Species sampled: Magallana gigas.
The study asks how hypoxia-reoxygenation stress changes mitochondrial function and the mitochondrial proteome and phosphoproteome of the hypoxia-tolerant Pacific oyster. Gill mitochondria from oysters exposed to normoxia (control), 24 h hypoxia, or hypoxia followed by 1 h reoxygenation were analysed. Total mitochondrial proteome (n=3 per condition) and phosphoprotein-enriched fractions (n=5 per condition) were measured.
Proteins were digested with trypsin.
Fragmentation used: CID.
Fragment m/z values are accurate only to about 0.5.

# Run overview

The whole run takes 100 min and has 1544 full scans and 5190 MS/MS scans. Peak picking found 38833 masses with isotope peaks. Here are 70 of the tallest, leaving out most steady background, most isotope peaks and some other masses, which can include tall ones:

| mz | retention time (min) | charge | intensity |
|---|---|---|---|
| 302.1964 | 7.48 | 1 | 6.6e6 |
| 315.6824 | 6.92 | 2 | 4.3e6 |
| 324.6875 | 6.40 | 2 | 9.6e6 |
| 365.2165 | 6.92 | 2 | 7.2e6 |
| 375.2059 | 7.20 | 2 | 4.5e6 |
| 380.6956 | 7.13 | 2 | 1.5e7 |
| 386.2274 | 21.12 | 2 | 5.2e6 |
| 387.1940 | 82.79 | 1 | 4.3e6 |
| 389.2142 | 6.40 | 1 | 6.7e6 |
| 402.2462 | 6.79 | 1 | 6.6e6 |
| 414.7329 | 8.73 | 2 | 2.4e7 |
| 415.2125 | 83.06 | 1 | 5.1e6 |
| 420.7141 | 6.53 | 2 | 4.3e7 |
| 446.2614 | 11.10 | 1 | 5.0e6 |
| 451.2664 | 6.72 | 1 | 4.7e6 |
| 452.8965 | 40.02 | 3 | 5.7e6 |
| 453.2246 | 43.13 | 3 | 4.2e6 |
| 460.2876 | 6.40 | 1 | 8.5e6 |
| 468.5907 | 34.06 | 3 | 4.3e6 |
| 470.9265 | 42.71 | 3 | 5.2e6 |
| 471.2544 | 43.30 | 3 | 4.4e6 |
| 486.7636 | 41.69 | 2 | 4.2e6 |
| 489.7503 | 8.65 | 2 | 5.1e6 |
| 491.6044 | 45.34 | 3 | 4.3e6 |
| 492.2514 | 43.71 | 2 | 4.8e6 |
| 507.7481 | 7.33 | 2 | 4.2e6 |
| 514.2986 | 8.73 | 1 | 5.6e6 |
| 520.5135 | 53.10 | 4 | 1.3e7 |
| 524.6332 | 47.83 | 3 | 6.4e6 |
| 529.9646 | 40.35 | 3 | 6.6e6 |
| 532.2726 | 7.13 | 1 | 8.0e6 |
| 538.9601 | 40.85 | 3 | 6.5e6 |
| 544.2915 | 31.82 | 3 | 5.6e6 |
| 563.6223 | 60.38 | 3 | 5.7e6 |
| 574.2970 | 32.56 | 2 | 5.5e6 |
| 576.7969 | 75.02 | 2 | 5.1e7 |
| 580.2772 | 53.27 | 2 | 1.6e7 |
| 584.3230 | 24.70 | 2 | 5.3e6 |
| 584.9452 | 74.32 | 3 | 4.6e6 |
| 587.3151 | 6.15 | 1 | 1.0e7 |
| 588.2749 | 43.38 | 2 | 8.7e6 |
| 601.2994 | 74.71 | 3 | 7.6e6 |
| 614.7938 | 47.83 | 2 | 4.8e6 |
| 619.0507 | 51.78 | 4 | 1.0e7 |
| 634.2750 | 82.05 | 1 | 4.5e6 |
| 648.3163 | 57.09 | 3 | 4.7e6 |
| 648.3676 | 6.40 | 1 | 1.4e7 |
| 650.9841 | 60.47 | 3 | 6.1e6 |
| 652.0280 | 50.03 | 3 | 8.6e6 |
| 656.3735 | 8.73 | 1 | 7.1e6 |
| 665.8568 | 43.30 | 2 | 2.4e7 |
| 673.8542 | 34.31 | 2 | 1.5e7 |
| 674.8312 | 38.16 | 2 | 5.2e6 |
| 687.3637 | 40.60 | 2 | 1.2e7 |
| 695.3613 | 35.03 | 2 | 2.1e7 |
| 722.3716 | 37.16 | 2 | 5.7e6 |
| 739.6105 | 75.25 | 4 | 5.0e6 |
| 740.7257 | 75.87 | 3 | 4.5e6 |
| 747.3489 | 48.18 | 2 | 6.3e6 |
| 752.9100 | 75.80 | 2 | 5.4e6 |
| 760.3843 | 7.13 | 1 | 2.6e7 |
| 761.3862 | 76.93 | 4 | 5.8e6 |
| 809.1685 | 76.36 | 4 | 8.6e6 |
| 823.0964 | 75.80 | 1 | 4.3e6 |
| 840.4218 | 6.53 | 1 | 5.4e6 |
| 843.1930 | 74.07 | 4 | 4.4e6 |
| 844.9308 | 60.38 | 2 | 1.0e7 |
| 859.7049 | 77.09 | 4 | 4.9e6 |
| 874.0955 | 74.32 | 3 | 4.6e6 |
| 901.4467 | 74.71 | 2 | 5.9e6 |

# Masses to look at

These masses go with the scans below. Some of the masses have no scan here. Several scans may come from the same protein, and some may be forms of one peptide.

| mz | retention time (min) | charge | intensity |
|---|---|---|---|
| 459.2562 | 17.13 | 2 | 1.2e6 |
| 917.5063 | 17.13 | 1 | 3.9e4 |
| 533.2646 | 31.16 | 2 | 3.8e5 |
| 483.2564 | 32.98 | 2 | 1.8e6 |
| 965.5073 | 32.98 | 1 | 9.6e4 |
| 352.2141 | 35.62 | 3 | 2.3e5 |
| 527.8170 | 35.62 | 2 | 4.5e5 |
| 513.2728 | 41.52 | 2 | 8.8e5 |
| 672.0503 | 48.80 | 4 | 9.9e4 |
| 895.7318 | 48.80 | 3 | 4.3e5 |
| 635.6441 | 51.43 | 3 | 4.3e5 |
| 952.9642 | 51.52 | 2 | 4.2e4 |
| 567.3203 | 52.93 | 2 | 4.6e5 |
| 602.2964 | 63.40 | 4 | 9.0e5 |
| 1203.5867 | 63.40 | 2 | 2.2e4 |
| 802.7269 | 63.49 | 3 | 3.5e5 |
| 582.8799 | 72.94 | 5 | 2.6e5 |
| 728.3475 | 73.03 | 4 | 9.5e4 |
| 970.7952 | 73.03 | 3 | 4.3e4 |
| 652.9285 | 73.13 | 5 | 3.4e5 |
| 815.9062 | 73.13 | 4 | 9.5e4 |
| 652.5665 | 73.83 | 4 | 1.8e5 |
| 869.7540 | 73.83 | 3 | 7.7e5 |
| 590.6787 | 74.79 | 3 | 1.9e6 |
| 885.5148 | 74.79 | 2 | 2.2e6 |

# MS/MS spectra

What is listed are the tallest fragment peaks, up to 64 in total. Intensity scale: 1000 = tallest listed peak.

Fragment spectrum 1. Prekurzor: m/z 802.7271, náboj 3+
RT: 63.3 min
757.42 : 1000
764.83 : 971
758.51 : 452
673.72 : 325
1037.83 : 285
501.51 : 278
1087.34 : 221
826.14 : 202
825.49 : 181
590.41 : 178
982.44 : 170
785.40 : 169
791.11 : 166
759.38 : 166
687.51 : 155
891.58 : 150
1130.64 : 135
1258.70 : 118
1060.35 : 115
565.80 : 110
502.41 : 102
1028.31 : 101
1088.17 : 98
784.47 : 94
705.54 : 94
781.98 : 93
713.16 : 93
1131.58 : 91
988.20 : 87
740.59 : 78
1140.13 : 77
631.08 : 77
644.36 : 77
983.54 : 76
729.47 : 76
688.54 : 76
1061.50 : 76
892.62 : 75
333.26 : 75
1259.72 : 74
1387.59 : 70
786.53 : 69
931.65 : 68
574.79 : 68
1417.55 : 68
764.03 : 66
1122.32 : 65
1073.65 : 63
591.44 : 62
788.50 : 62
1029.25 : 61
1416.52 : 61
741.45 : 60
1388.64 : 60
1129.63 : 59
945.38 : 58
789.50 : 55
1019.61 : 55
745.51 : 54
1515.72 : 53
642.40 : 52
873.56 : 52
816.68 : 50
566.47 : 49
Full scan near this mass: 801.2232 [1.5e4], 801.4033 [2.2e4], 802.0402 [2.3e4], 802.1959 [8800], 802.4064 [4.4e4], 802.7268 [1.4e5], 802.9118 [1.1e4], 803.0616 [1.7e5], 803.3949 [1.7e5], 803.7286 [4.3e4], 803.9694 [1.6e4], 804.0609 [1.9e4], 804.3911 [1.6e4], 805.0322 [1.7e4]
Labelled peaks: {"757.42": "b7", "764.83": "y19+++", "673.72": "y16+++", "1037.83": "b17++", "1087.34": "b18++", "825.49": "y13++", "590.41": "y5", "982.44": "b9", "687.51": "y6-H2O", "891.58": "y7", "1130.64": "b19++ or y9-H2O", "1258.70": "b11", "705.54": "y6", "713.16": "y11++", "644.36": "b6", "983.54": "b9 iso1", "729.47": "a7", "688.54": "y6-H2O iso1", "892.62": "y7 iso1", "333.26": "y3", "1259.72": "b11 iso1", "1387.59": "b12", "931.65": "y15++", "574.79": "y9++", "591.44": "y5 iso1", "1388.64": "b12 iso1", "1129.63": "b10", "1019.61": "y8", "1515.72": "b13"}
What it could be:
- DASDRVIPQFEEQWDKEVSK (firm, 99%)

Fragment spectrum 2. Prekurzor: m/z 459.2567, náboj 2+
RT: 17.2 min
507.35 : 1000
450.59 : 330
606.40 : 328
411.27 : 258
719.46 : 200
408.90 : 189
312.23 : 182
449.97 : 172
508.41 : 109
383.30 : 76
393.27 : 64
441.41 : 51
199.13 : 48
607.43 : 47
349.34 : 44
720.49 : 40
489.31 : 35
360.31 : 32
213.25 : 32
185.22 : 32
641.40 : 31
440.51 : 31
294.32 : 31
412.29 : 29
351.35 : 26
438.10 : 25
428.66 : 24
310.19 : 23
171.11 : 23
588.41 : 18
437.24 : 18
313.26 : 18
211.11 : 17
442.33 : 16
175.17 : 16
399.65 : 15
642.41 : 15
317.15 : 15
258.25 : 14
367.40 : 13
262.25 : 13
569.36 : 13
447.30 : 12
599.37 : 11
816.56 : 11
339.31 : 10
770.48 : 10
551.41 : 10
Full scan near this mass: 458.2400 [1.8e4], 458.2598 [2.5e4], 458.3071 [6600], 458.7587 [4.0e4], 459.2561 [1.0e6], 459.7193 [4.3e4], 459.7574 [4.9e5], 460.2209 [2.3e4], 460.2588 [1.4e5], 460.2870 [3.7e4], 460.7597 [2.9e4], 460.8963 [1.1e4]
Labelled peaks: {"507.35": "y5", "450.59": "precursor-H2O++", "606.40": "y6", "411.27": "b4", "719.46": "y7", "408.90": "y8++", "312.23": "b3", "508.41": "y5 iso1", "383.30": "a4", "393.27": "b4-H2O", "199.13": "b2", "607.43": "y6 iso1", "349.34": "y3", "720.49": "y7 iso1", "489.31": "y5-H2O", "360.31": "y7++", "294.32": "b3-H2O", "412.29": "b4 iso1", "171.11": "a2", "175.17": "y1", "262.25": "y2", "569.36": "b6"}
What it could be:
- TPLVGTSSR (firm, 99%)

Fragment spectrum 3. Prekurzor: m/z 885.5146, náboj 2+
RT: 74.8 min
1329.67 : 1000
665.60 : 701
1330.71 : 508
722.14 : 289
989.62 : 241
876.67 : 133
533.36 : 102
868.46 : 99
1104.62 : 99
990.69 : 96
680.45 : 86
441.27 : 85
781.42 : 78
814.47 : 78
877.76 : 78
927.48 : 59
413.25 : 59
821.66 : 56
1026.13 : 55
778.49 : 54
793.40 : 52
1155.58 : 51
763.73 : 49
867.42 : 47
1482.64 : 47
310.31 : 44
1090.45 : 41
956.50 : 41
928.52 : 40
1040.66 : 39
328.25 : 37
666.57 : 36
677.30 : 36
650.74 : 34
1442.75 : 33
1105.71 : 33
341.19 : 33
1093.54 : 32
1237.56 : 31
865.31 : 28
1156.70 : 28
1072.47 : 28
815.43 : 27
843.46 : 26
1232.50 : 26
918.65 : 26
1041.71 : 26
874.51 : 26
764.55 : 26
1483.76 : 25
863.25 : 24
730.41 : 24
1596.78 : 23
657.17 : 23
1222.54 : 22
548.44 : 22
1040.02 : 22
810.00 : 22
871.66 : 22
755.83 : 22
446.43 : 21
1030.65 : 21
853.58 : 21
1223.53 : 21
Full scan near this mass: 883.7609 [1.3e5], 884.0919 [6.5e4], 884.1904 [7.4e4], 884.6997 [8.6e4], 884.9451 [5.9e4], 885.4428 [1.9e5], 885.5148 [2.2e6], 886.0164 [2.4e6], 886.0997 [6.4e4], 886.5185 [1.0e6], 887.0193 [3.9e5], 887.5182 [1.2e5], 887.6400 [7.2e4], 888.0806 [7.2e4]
Labelled peaks: {"1329.67": "y12", "665.60": "y12++", "1330.71": "y12 iso1", "722.14": "y13++", "989.62": "y9", "876.67": "precursor-H2O++", "533.36": "y5", "1104.62": "y10", "990.69": "y9 iso1", "680.45": "y6", "441.27": "b4", "781.42": "b7", "413.25": "a4", "778.49": "y14++", "793.40": "y7", "310.31": "b3-H2O", "328.25": "b3", "1442.75": "y13", "1105.71": "y10 iso1", "1237.56": "b11", "874.51": "y8-H2O"}
What it could be:
- LTILPQDPVLFSGTLR (firm, 99%)

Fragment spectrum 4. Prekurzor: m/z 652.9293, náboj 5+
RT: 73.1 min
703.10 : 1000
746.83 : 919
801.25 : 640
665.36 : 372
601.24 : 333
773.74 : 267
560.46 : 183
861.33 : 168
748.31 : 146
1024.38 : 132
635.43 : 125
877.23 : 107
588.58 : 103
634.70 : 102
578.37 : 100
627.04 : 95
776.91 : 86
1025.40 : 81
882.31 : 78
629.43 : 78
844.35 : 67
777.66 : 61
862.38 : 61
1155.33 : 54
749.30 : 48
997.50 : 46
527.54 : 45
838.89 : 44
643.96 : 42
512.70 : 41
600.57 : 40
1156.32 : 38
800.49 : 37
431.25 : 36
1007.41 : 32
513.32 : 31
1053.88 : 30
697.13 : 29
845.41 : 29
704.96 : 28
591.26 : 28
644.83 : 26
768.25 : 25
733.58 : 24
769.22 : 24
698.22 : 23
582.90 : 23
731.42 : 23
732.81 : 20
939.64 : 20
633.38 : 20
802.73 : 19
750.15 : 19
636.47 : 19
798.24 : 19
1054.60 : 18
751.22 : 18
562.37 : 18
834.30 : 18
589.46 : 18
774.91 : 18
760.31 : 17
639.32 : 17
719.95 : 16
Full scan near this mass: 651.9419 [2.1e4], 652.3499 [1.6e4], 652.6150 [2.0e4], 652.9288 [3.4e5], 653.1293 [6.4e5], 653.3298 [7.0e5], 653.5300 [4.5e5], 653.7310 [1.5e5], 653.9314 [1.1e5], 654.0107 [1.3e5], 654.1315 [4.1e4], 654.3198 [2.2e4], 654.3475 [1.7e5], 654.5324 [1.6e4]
Labelled peaks: {"703.10": "y19+++", "746.83": "y20+++", "665.36": "y18+++", "861.33": "b8", "748.31": "b7", "1024.38": "b9", "588.58": "y16+++", "634.70": "b11++", "578.37": "b10++", "627.04": "y17+++", "776.91": "y14++", "1025.40": "b9 iso1", "844.35": "b8-NH3", "862.38": "b8 iso1", "1155.33": "b10", "749.30": "b7 iso1", "1156.32": "b10 iso1", "800.49": "y6", "1007.41": "b9-NH3", "845.41": "b8-NH3 iso1"}
What it could be:
- AVYNNADIYMLDDPLSAVDSHVGKHIFQK (firm, 99%)

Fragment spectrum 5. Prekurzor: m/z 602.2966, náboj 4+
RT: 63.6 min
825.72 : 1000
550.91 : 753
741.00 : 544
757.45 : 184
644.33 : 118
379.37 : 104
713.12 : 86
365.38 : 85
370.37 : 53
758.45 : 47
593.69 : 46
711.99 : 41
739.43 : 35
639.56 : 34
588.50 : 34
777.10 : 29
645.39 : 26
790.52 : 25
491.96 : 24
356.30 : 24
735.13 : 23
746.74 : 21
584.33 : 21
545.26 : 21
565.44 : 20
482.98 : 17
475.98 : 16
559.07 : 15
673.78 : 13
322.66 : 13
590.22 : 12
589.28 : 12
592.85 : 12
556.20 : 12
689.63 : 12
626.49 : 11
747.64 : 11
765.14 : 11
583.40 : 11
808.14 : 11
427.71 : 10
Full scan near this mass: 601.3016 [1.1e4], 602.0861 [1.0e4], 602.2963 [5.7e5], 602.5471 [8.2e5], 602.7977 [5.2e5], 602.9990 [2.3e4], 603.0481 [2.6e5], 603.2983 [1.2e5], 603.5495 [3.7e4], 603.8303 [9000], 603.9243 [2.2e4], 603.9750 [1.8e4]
Same neutral mass as scan 1, at another charge and at about the same time. The peaks in common include scan 1's b6, b7, y11++ and y13++.
Labelled peaks: {"825.72": "y13++", "550.91": "y13+++", "741.00": "y18+++", "757.45": "b7", "644.33": "b6", "379.37": "b7++", "713.12": "y11++", "739.43": "b7-H2O", "639.56": "y10++", "588.50": "y14+++", "777.10": "y12++", "645.39": "b6 iso1", "491.96": "b9++", "545.26": "b5"}
What it could be:
- DASDRVIPQFEEQWDKEVSK (firm, 99%)

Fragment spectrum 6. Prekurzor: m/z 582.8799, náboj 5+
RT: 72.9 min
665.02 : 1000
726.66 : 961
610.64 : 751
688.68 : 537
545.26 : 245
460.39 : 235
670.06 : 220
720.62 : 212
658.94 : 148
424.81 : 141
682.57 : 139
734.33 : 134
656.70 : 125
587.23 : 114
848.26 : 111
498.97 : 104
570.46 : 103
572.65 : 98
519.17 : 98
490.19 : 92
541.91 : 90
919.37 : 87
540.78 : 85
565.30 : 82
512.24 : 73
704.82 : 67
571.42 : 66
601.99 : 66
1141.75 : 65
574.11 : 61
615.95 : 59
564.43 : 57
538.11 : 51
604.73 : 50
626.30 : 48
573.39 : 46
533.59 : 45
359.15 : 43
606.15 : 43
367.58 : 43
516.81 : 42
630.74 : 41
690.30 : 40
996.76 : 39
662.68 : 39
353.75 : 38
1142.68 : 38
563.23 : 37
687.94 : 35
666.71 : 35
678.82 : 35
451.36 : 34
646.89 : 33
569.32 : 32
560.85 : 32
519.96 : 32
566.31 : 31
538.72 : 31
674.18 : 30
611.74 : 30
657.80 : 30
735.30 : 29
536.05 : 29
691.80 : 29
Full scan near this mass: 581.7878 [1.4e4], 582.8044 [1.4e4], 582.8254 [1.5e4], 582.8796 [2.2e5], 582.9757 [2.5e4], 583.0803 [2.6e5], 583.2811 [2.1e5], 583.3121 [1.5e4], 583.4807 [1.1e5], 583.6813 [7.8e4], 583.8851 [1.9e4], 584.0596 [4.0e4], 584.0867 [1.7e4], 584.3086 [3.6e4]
Labelled peaks: {"665.02": "y16+++", "726.66": "y18+++", "610.64": "y15+++", "688.68": "y17+++", "460.39": "b8++", "424.81": "b7++", "734.33": "b6", "587.23": "b5", "848.26": "b7", "490.19": "b4", "541.91": "b9++", "919.37": "b8", "569.32": "b5-H2O", "735.30": "b6 iso1"}
What it could be:
- M(+15.99)NIDPFNAYTDENIWHALQHSHLK (good, 90%)

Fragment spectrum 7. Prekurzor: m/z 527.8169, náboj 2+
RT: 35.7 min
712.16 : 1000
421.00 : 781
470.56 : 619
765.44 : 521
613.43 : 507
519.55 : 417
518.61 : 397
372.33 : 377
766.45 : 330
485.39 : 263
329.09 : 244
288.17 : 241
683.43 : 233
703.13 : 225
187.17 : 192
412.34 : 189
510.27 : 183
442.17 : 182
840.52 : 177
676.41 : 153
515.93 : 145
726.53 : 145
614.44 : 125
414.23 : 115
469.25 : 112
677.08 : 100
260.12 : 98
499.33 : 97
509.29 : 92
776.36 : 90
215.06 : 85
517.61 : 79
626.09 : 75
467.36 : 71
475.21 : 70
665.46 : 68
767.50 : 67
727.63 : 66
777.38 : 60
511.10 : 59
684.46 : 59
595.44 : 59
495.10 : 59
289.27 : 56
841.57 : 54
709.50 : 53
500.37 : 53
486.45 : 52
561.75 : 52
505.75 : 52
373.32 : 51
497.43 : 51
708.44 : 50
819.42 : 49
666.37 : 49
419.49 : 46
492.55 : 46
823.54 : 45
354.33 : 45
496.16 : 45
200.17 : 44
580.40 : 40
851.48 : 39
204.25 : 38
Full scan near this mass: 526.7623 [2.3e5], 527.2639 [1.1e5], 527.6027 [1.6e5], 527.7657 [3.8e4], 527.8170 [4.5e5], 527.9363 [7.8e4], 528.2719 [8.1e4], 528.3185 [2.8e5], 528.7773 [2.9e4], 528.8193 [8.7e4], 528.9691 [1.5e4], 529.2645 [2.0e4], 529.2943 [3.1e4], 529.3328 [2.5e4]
Labelled peaks: {"421.00": "y8++", "470.56": "y9++", "613.43": "y6", "518.61": "precursor-H2O++", "372.33": "y4", "485.39": "y5", "329.09": "b3", "683.43": "b6", "187.17": "a2 or y2-NH3", "442.17": "b4", "840.52": "y8", "726.53": "y7", "614.44": "y6 iso1", "414.23": "a4", "215.06": "b2", "467.36": "y5-H2O", "665.46": "b6-H2O", "727.63": "y7 iso1", "684.46": "b6 iso1", "595.44": "y6-H2O", "841.57": "y8 iso1", "709.50": "y7-NH3", "486.45": "y5 iso1", "373.32": "y4 iso1", "354.33": "y4-H2O", "851.48": "b8", "204.25": "y2"}
What it could be:
- DVNIKIPAGK (firm, 99%)

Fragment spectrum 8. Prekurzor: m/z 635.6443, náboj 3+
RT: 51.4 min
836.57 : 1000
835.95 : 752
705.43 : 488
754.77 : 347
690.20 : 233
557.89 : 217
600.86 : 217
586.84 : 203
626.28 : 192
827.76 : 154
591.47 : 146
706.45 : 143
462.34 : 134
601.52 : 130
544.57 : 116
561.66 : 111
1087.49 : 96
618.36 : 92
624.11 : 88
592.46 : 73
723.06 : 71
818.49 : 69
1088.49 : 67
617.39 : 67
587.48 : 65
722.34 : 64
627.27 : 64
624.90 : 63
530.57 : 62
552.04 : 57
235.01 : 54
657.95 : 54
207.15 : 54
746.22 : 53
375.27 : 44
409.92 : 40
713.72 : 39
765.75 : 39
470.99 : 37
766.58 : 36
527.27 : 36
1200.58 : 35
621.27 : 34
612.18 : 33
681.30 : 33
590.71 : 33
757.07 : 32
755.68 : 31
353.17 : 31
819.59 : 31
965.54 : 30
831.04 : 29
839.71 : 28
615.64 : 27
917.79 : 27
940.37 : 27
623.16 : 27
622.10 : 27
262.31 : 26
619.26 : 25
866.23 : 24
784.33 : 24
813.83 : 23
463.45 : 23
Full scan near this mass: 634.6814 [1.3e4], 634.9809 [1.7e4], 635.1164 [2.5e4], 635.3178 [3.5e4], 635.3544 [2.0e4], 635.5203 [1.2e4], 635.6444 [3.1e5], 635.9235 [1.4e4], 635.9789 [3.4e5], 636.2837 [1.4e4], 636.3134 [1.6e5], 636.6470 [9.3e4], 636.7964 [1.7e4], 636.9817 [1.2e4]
Labelled peaks: {"835.95": "y13++", "705.43": "y6", "754.77": "y12++", "690.20": "y11++", "557.89": "y13+++", "600.86": "b9++", "626.28": "y10++", "591.47": "y5", "706.45": "y6 iso1", "462.34": "y4", "544.57": "b8++", "561.66": "y9++", "1087.49": "b8", "592.46": "y5 iso1", "818.49": "y7", "1088.49": "b8 iso1", "722.34": "b11++", "657.95": "b10++", "207.15": "a2", "375.27": "y3", "409.92": "y7++", "470.99": "b7++", "527.27": "b4", "1200.58": "b9", "819.59": "y7 iso1", "965.54": "y8", "262.31": "y2", "784.33": "b6", "463.45": "y4 iso1"}
What it could be:
- AYYEQERFINESLSR (firm, 99%)

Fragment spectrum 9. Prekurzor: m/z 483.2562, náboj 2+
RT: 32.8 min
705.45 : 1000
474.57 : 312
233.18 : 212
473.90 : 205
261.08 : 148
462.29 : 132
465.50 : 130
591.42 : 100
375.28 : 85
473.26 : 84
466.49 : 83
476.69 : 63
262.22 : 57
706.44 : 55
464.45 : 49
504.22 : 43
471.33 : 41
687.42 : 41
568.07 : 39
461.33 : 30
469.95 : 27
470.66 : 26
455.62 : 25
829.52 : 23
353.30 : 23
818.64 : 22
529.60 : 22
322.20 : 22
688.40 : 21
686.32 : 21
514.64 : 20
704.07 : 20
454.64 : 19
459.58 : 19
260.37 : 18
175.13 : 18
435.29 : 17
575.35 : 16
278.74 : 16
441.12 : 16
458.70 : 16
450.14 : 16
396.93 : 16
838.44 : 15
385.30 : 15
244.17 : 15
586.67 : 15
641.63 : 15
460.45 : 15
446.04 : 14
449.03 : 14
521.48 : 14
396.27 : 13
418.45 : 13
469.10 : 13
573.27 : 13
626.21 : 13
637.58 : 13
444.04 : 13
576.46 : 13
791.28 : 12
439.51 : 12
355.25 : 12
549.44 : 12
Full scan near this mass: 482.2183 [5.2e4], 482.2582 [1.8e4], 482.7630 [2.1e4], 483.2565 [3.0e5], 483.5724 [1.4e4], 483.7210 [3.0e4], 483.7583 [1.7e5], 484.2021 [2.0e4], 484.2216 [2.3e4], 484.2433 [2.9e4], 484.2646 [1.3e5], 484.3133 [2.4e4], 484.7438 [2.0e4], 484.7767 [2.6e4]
Compared with scan 8, this peptide measures about 939.41 Da lighter. The peaks in common include scan 8's y2, y4, y6 and y7. Moved by the same mass: scan 8's b9 to 261.08 (b2 here).
Labelled peaks: {"705.45": "y6", "474.57": "precursor-H2O++", "233.18": "a2", "261.08": "b2", "462.29": "y4", "591.42": "y5 or b5", "375.28": "b3 or y3", "262.22": "y2", "706.44": "y6 iso1", "504.22": "b4", "353.30": "y6++", "818.64": "y7", "686.32": "b6-H2O"}
What it could be:
- FINESLSR (firm, 99%)

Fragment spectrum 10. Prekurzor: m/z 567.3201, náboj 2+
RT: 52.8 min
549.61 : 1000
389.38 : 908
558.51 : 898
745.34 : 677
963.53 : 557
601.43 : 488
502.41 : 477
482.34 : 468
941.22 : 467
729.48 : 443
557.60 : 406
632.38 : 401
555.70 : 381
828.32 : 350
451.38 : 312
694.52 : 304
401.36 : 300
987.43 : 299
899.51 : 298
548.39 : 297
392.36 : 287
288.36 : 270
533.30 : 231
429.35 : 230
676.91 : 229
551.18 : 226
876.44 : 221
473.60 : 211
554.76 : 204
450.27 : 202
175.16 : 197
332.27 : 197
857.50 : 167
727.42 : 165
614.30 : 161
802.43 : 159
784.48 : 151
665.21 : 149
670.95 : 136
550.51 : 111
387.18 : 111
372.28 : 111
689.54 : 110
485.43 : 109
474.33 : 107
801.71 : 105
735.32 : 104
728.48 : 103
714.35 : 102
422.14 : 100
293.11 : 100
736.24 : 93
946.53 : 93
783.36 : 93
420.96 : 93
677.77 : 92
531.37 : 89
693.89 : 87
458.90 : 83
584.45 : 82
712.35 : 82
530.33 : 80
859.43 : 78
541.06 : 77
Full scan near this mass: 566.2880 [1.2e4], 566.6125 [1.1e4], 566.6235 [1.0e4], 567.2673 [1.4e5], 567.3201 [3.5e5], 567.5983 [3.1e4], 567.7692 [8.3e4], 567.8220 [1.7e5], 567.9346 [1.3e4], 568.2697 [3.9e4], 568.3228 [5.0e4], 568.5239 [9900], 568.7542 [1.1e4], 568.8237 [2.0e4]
Labelled peaks: {"389.38": "y4", "558.51": "precursor-H2O++", "745.34": "b7", "963.53": "y9", "601.43": "y6", "502.41": "y5", "482.34": "y9++", "729.48": "y7", "632.38": "b6", "987.43": "b10", "533.30": "b5", "876.44": "y8", "332.27": "y3", "727.42": "b7-H2O", "614.30": "b6-H2O", "802.43": "b8", "784.48": "b8-H2O", "387.18": "b4-H2O", "946.53": "y9-NH3"}
What it could be:
- GISFQVLGGQK (firm, 99%)

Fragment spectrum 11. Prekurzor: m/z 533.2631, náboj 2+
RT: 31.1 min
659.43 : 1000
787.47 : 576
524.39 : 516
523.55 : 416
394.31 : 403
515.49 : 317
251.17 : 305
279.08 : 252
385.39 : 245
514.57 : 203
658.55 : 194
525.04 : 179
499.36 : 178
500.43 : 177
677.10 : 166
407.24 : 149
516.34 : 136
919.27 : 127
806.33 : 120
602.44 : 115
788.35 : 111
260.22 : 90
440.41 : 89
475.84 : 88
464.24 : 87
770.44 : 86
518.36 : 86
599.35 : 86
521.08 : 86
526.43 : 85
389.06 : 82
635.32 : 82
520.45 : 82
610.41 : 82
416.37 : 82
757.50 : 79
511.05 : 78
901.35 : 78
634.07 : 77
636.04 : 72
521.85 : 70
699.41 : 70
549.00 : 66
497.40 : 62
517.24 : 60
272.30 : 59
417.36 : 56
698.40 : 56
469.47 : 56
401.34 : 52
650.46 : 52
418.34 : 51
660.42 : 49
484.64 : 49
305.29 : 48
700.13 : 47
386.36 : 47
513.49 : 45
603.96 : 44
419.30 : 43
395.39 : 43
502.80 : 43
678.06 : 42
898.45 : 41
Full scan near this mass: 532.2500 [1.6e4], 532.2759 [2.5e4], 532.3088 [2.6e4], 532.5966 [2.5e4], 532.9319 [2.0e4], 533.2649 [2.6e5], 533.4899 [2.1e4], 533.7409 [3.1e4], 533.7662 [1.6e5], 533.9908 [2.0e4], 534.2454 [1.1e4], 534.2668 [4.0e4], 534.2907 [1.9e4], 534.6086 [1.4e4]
Labelled peaks: {"659.43": "y7", "787.47": "y8", "524.39": "precursor-H2O++", "394.31": "y8++", "251.17": "a2", "279.08": "b2", "407.24": "b3", "806.33": "b8", "602.44": "y6", "260.22": "y2", "475.84": "y9++", "464.24": "b4", "770.44": "y8-NH3", "416.37": "y4", "901.35": "b9-H2O", "660.42": "y7 iso1"}
What it could be:
- DYQGGEGVLK (firm, 99%)

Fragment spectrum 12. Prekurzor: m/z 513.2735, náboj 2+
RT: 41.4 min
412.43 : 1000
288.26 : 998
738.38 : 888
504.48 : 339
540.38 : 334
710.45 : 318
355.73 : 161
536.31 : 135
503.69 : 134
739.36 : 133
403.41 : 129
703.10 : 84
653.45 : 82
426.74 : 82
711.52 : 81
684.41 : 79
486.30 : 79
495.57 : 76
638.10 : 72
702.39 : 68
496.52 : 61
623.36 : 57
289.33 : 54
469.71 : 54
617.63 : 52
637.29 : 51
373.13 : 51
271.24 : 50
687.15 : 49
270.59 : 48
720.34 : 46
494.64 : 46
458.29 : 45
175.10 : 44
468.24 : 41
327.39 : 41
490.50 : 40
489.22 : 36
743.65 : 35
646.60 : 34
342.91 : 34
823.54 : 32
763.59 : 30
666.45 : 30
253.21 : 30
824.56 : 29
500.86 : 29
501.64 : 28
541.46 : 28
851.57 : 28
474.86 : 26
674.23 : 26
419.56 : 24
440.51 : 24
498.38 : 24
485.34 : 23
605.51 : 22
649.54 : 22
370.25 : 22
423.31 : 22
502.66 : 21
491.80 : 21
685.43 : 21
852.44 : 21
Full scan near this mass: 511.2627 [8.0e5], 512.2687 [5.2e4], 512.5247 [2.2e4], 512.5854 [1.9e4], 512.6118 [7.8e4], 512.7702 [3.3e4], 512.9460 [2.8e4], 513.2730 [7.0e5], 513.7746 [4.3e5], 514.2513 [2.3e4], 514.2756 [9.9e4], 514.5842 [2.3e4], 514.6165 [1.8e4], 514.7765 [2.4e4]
Labelled peaks: {"412.43": "y7++", "288.26": "y2", "738.38": "b7", "504.48": "precursor-H2O++", "540.38": "y4", "710.45": "y6", "355.73": "y6++", "739.36": "b7 iso1", "403.41": "y3 or y7-H2O++", "653.45": "y5", "711.52": "y6 iso1", "486.30": "b5", "623.36": "b6", "373.13": "b4", "720.34": "b7-H2O", "458.29": "a5", "468.24": "b5-H2O", "823.54": "y7", "541.46": "y4 iso1", "851.57": "b8"}
What it could be:
- SDIGLHDLR (firm, 99%)

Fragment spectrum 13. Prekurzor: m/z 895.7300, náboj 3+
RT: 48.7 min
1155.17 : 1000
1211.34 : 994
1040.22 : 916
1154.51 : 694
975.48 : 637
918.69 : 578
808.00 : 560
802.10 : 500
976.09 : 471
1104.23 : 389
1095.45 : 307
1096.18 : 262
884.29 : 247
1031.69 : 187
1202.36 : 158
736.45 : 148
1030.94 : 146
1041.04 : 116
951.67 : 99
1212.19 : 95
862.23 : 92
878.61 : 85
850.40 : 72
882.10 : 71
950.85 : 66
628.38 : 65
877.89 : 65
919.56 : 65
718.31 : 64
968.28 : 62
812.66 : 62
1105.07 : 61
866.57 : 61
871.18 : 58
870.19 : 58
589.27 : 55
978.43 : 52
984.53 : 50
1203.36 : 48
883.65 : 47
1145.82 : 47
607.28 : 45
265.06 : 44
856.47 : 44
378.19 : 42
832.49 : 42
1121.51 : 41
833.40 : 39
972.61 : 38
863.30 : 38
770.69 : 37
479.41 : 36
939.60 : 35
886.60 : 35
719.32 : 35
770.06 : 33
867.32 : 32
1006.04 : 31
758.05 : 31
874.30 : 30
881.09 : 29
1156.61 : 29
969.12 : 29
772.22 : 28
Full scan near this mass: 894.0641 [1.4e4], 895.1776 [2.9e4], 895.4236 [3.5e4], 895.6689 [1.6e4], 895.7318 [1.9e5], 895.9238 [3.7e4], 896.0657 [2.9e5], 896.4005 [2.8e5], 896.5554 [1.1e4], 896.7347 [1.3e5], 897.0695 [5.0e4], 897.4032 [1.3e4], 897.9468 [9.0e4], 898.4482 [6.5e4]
Labelled peaks: {"1211.34": "y20++", "1040.22": "y17++", "1154.51": "y19++", "975.48": "y16++", "918.69": "y15++", "808.00": "y20+++", "1104.23": "y18++", "1202.36": "y20-H2O++ or y20-NH3++", "736.45": "b6", "1030.94": "y17-H2O++", "862.23": "y21+++", "850.40": "b7", "718.31": "b6-H2O", "589.27": "b5-H2O", "607.28": "b5", "265.06": "b2", "378.19": "b3", "1121.51": "y9", "479.41": "b4"}
What it could be:
- TYLTQENPDEEEDEEIEQMKSK (good, 90%)

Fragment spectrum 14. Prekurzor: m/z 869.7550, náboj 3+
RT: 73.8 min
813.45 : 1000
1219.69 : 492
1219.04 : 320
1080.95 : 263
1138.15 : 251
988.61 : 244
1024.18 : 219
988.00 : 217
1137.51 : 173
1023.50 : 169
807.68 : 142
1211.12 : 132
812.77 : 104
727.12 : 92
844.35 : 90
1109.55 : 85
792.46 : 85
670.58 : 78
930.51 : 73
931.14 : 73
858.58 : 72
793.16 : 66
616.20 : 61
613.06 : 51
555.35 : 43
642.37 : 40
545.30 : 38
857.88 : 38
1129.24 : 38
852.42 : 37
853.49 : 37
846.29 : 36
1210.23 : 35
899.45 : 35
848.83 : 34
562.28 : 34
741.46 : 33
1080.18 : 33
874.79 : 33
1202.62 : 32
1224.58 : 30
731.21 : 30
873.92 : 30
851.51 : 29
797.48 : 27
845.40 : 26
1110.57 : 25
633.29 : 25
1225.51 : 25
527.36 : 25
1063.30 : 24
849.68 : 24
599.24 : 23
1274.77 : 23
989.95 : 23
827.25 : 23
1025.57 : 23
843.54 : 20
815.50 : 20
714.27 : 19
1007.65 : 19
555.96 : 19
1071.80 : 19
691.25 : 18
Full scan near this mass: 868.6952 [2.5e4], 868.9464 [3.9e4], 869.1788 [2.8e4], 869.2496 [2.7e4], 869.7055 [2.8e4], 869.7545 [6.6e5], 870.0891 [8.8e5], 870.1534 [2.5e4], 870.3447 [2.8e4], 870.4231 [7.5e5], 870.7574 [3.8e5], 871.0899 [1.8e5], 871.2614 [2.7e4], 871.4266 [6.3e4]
Labelled peaks: {"813.45": "y22+++", "1219.04": "y22++", "1080.95": "y20++", "988.00": "y18++", "1137.51": "y21++ or b10-H2O", "1023.50": "y19++", "727.12": "y14++", "844.35": "b8-NH3", "1109.55": "y11", "792.46": "y15++", "930.51": "y17++", "616.20": "b6-NH3", "642.37": "y6", "899.45": "y9", "562.28": "b5", "741.46": "y7", "1202.62": "b22++", "1224.58": "y12", "873.92": "y16++", "845.40": "b8-NH3 iso1", "1110.57": "y11 iso1", "633.29": "b6", "1225.51": "y12 iso1", "527.36": "y5"}
What it could be:
- AVYNNADIYMLDDPLSAVDSHVGK (firm, 99%)

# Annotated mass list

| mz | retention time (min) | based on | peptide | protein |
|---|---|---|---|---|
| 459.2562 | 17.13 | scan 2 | TPLVGTSSR | ABC-type glutathione-S-conjugate transporter (A0A8W8KS48) |
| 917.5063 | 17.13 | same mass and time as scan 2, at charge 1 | TPLVGTSSR | ABC-type glutathione-S-conjugate transporter (A0A8W8KS48) |
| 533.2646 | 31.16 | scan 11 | DYQGGEGVLK | Sodium/calcium exchanger 3 (K1RGC9) |
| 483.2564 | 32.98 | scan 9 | FINESLSR | ABC-type glutathione-S-conjugate transporter (A0A8W8KS48) |
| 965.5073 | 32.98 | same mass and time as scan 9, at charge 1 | FINESLSR | ABC-type glutathione-S-conjugate transporter (A0A8W8KS48) |
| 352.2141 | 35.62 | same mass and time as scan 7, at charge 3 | DVNIKIPAGK | ABC-type glutathione-S-conjugate transporter (A0A8W8KS48) |
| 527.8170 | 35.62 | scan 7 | DVNIKIPAGK | ABC-type glutathione-S-conjugate transporter (A0A8W8KS48) |
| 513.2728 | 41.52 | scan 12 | SDIGLHDLR | ABC-type glutathione-S-conjugate transporter (A0A8W8KS48) |
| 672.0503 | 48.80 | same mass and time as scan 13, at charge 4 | TYLTQENPDEEEDEEIEQMKSK | ABC-type glutathione-S-conjugate transporter (A0A8W8KS48) |
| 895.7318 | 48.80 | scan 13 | TYLTQENPDEEEDEEIEQMKSK | ABC-type glutathione-S-conjugate transporter (A0A8W8KS48) |
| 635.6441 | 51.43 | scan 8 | AYYEQERFINESLSR | ABC-type glutathione-S-conjugate transporter (A0A8W8KS48) |
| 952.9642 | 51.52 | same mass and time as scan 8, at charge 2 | AYYEQERFINESLSR | ABC-type glutathione-S-conjugate transporter (A0A8W8KS48) |
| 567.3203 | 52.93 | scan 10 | GISFQVLGGQK | ABC-type glutathione-S-conjugate transporter (A0A8W8KS48) |
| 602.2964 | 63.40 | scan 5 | DASDRVIPQFEEQWDKEVSK | ABC-type glutathione-S-conjugate transporter (A0A8W8KS48) |
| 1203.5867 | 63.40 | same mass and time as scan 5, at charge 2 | DASDRVIPQFEEQWDKEVSK | ABC-type glutathione-S-conjugate transporter (A0A8W8KS48) |
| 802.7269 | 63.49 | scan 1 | DASDRVIPQFEEQWDKEVSK | ABC-type glutathione-S-conjugate transporter (A0A8W8KS48) |
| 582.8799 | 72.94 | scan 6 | M(+15.99)NIDPFNAYTDENIWHALQHSHLK | ABC-type glutathione-S-conjugate transporter (A0A8W8KS48) |
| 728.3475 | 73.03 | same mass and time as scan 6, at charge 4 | M(+15.99)NIDPFNAYTDENIWHALQHSHLK | ABC-type glutathione-S-conjugate transporter (A0A8W8KS48) |
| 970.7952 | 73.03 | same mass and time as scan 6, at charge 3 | M(+15.99)NIDPFNAYTDENIWHALQHSHLK | ABC-type glutathione-S-conjugate transporter (A0A8W8KS48) |
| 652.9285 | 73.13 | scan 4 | AVYNNADIYMLDDPLSAVDSHVGKHIFQK | ABC-type glutathione-S-conjugate transporter (A0A8W8KS48) |
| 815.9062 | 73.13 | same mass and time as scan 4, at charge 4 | AVYNNADIYMLDDPLSAVDSHVGKHIFQK | ABC-type glutathione-S-conjugate transporter (A0A8W8KS48) |
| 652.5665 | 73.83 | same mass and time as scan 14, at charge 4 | AVYNNADIYMLDDPLSAVDSHVGK | ABC-type glutathione-S-conjugate transporter (A0A8W8KS48) |
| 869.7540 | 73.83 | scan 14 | AVYNNADIYMLDDPLSAVDSHVGK | ABC-type glutathione-S-conjugate transporter (A0A8W8KS48) |
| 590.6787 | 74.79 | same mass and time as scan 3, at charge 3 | LTILPQDPVLFSGTLR | ABC-type glutathione-S-conjugate transporter (A0A8W8KS48) |
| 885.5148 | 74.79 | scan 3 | LTILPQDPVLFSGTLR | ABC-type glutathione-S-conjugate transporter (A0A8W8KS48) |

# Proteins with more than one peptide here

- Scans 1, 2, 3, 4, 5, 6, 7, 8, 9, 10, 12, 13 and 14: 12 peptides of ABC-type glutathione-S-conjugate transporter (A0A8W8KS48, Magallana gigas). These scans cover residues 247-266, 300-308, 679-688, 797-825, 884-905, 1202-1216, 1346-1356, 1393-1401 and 1404-1443 of its 1566 residues.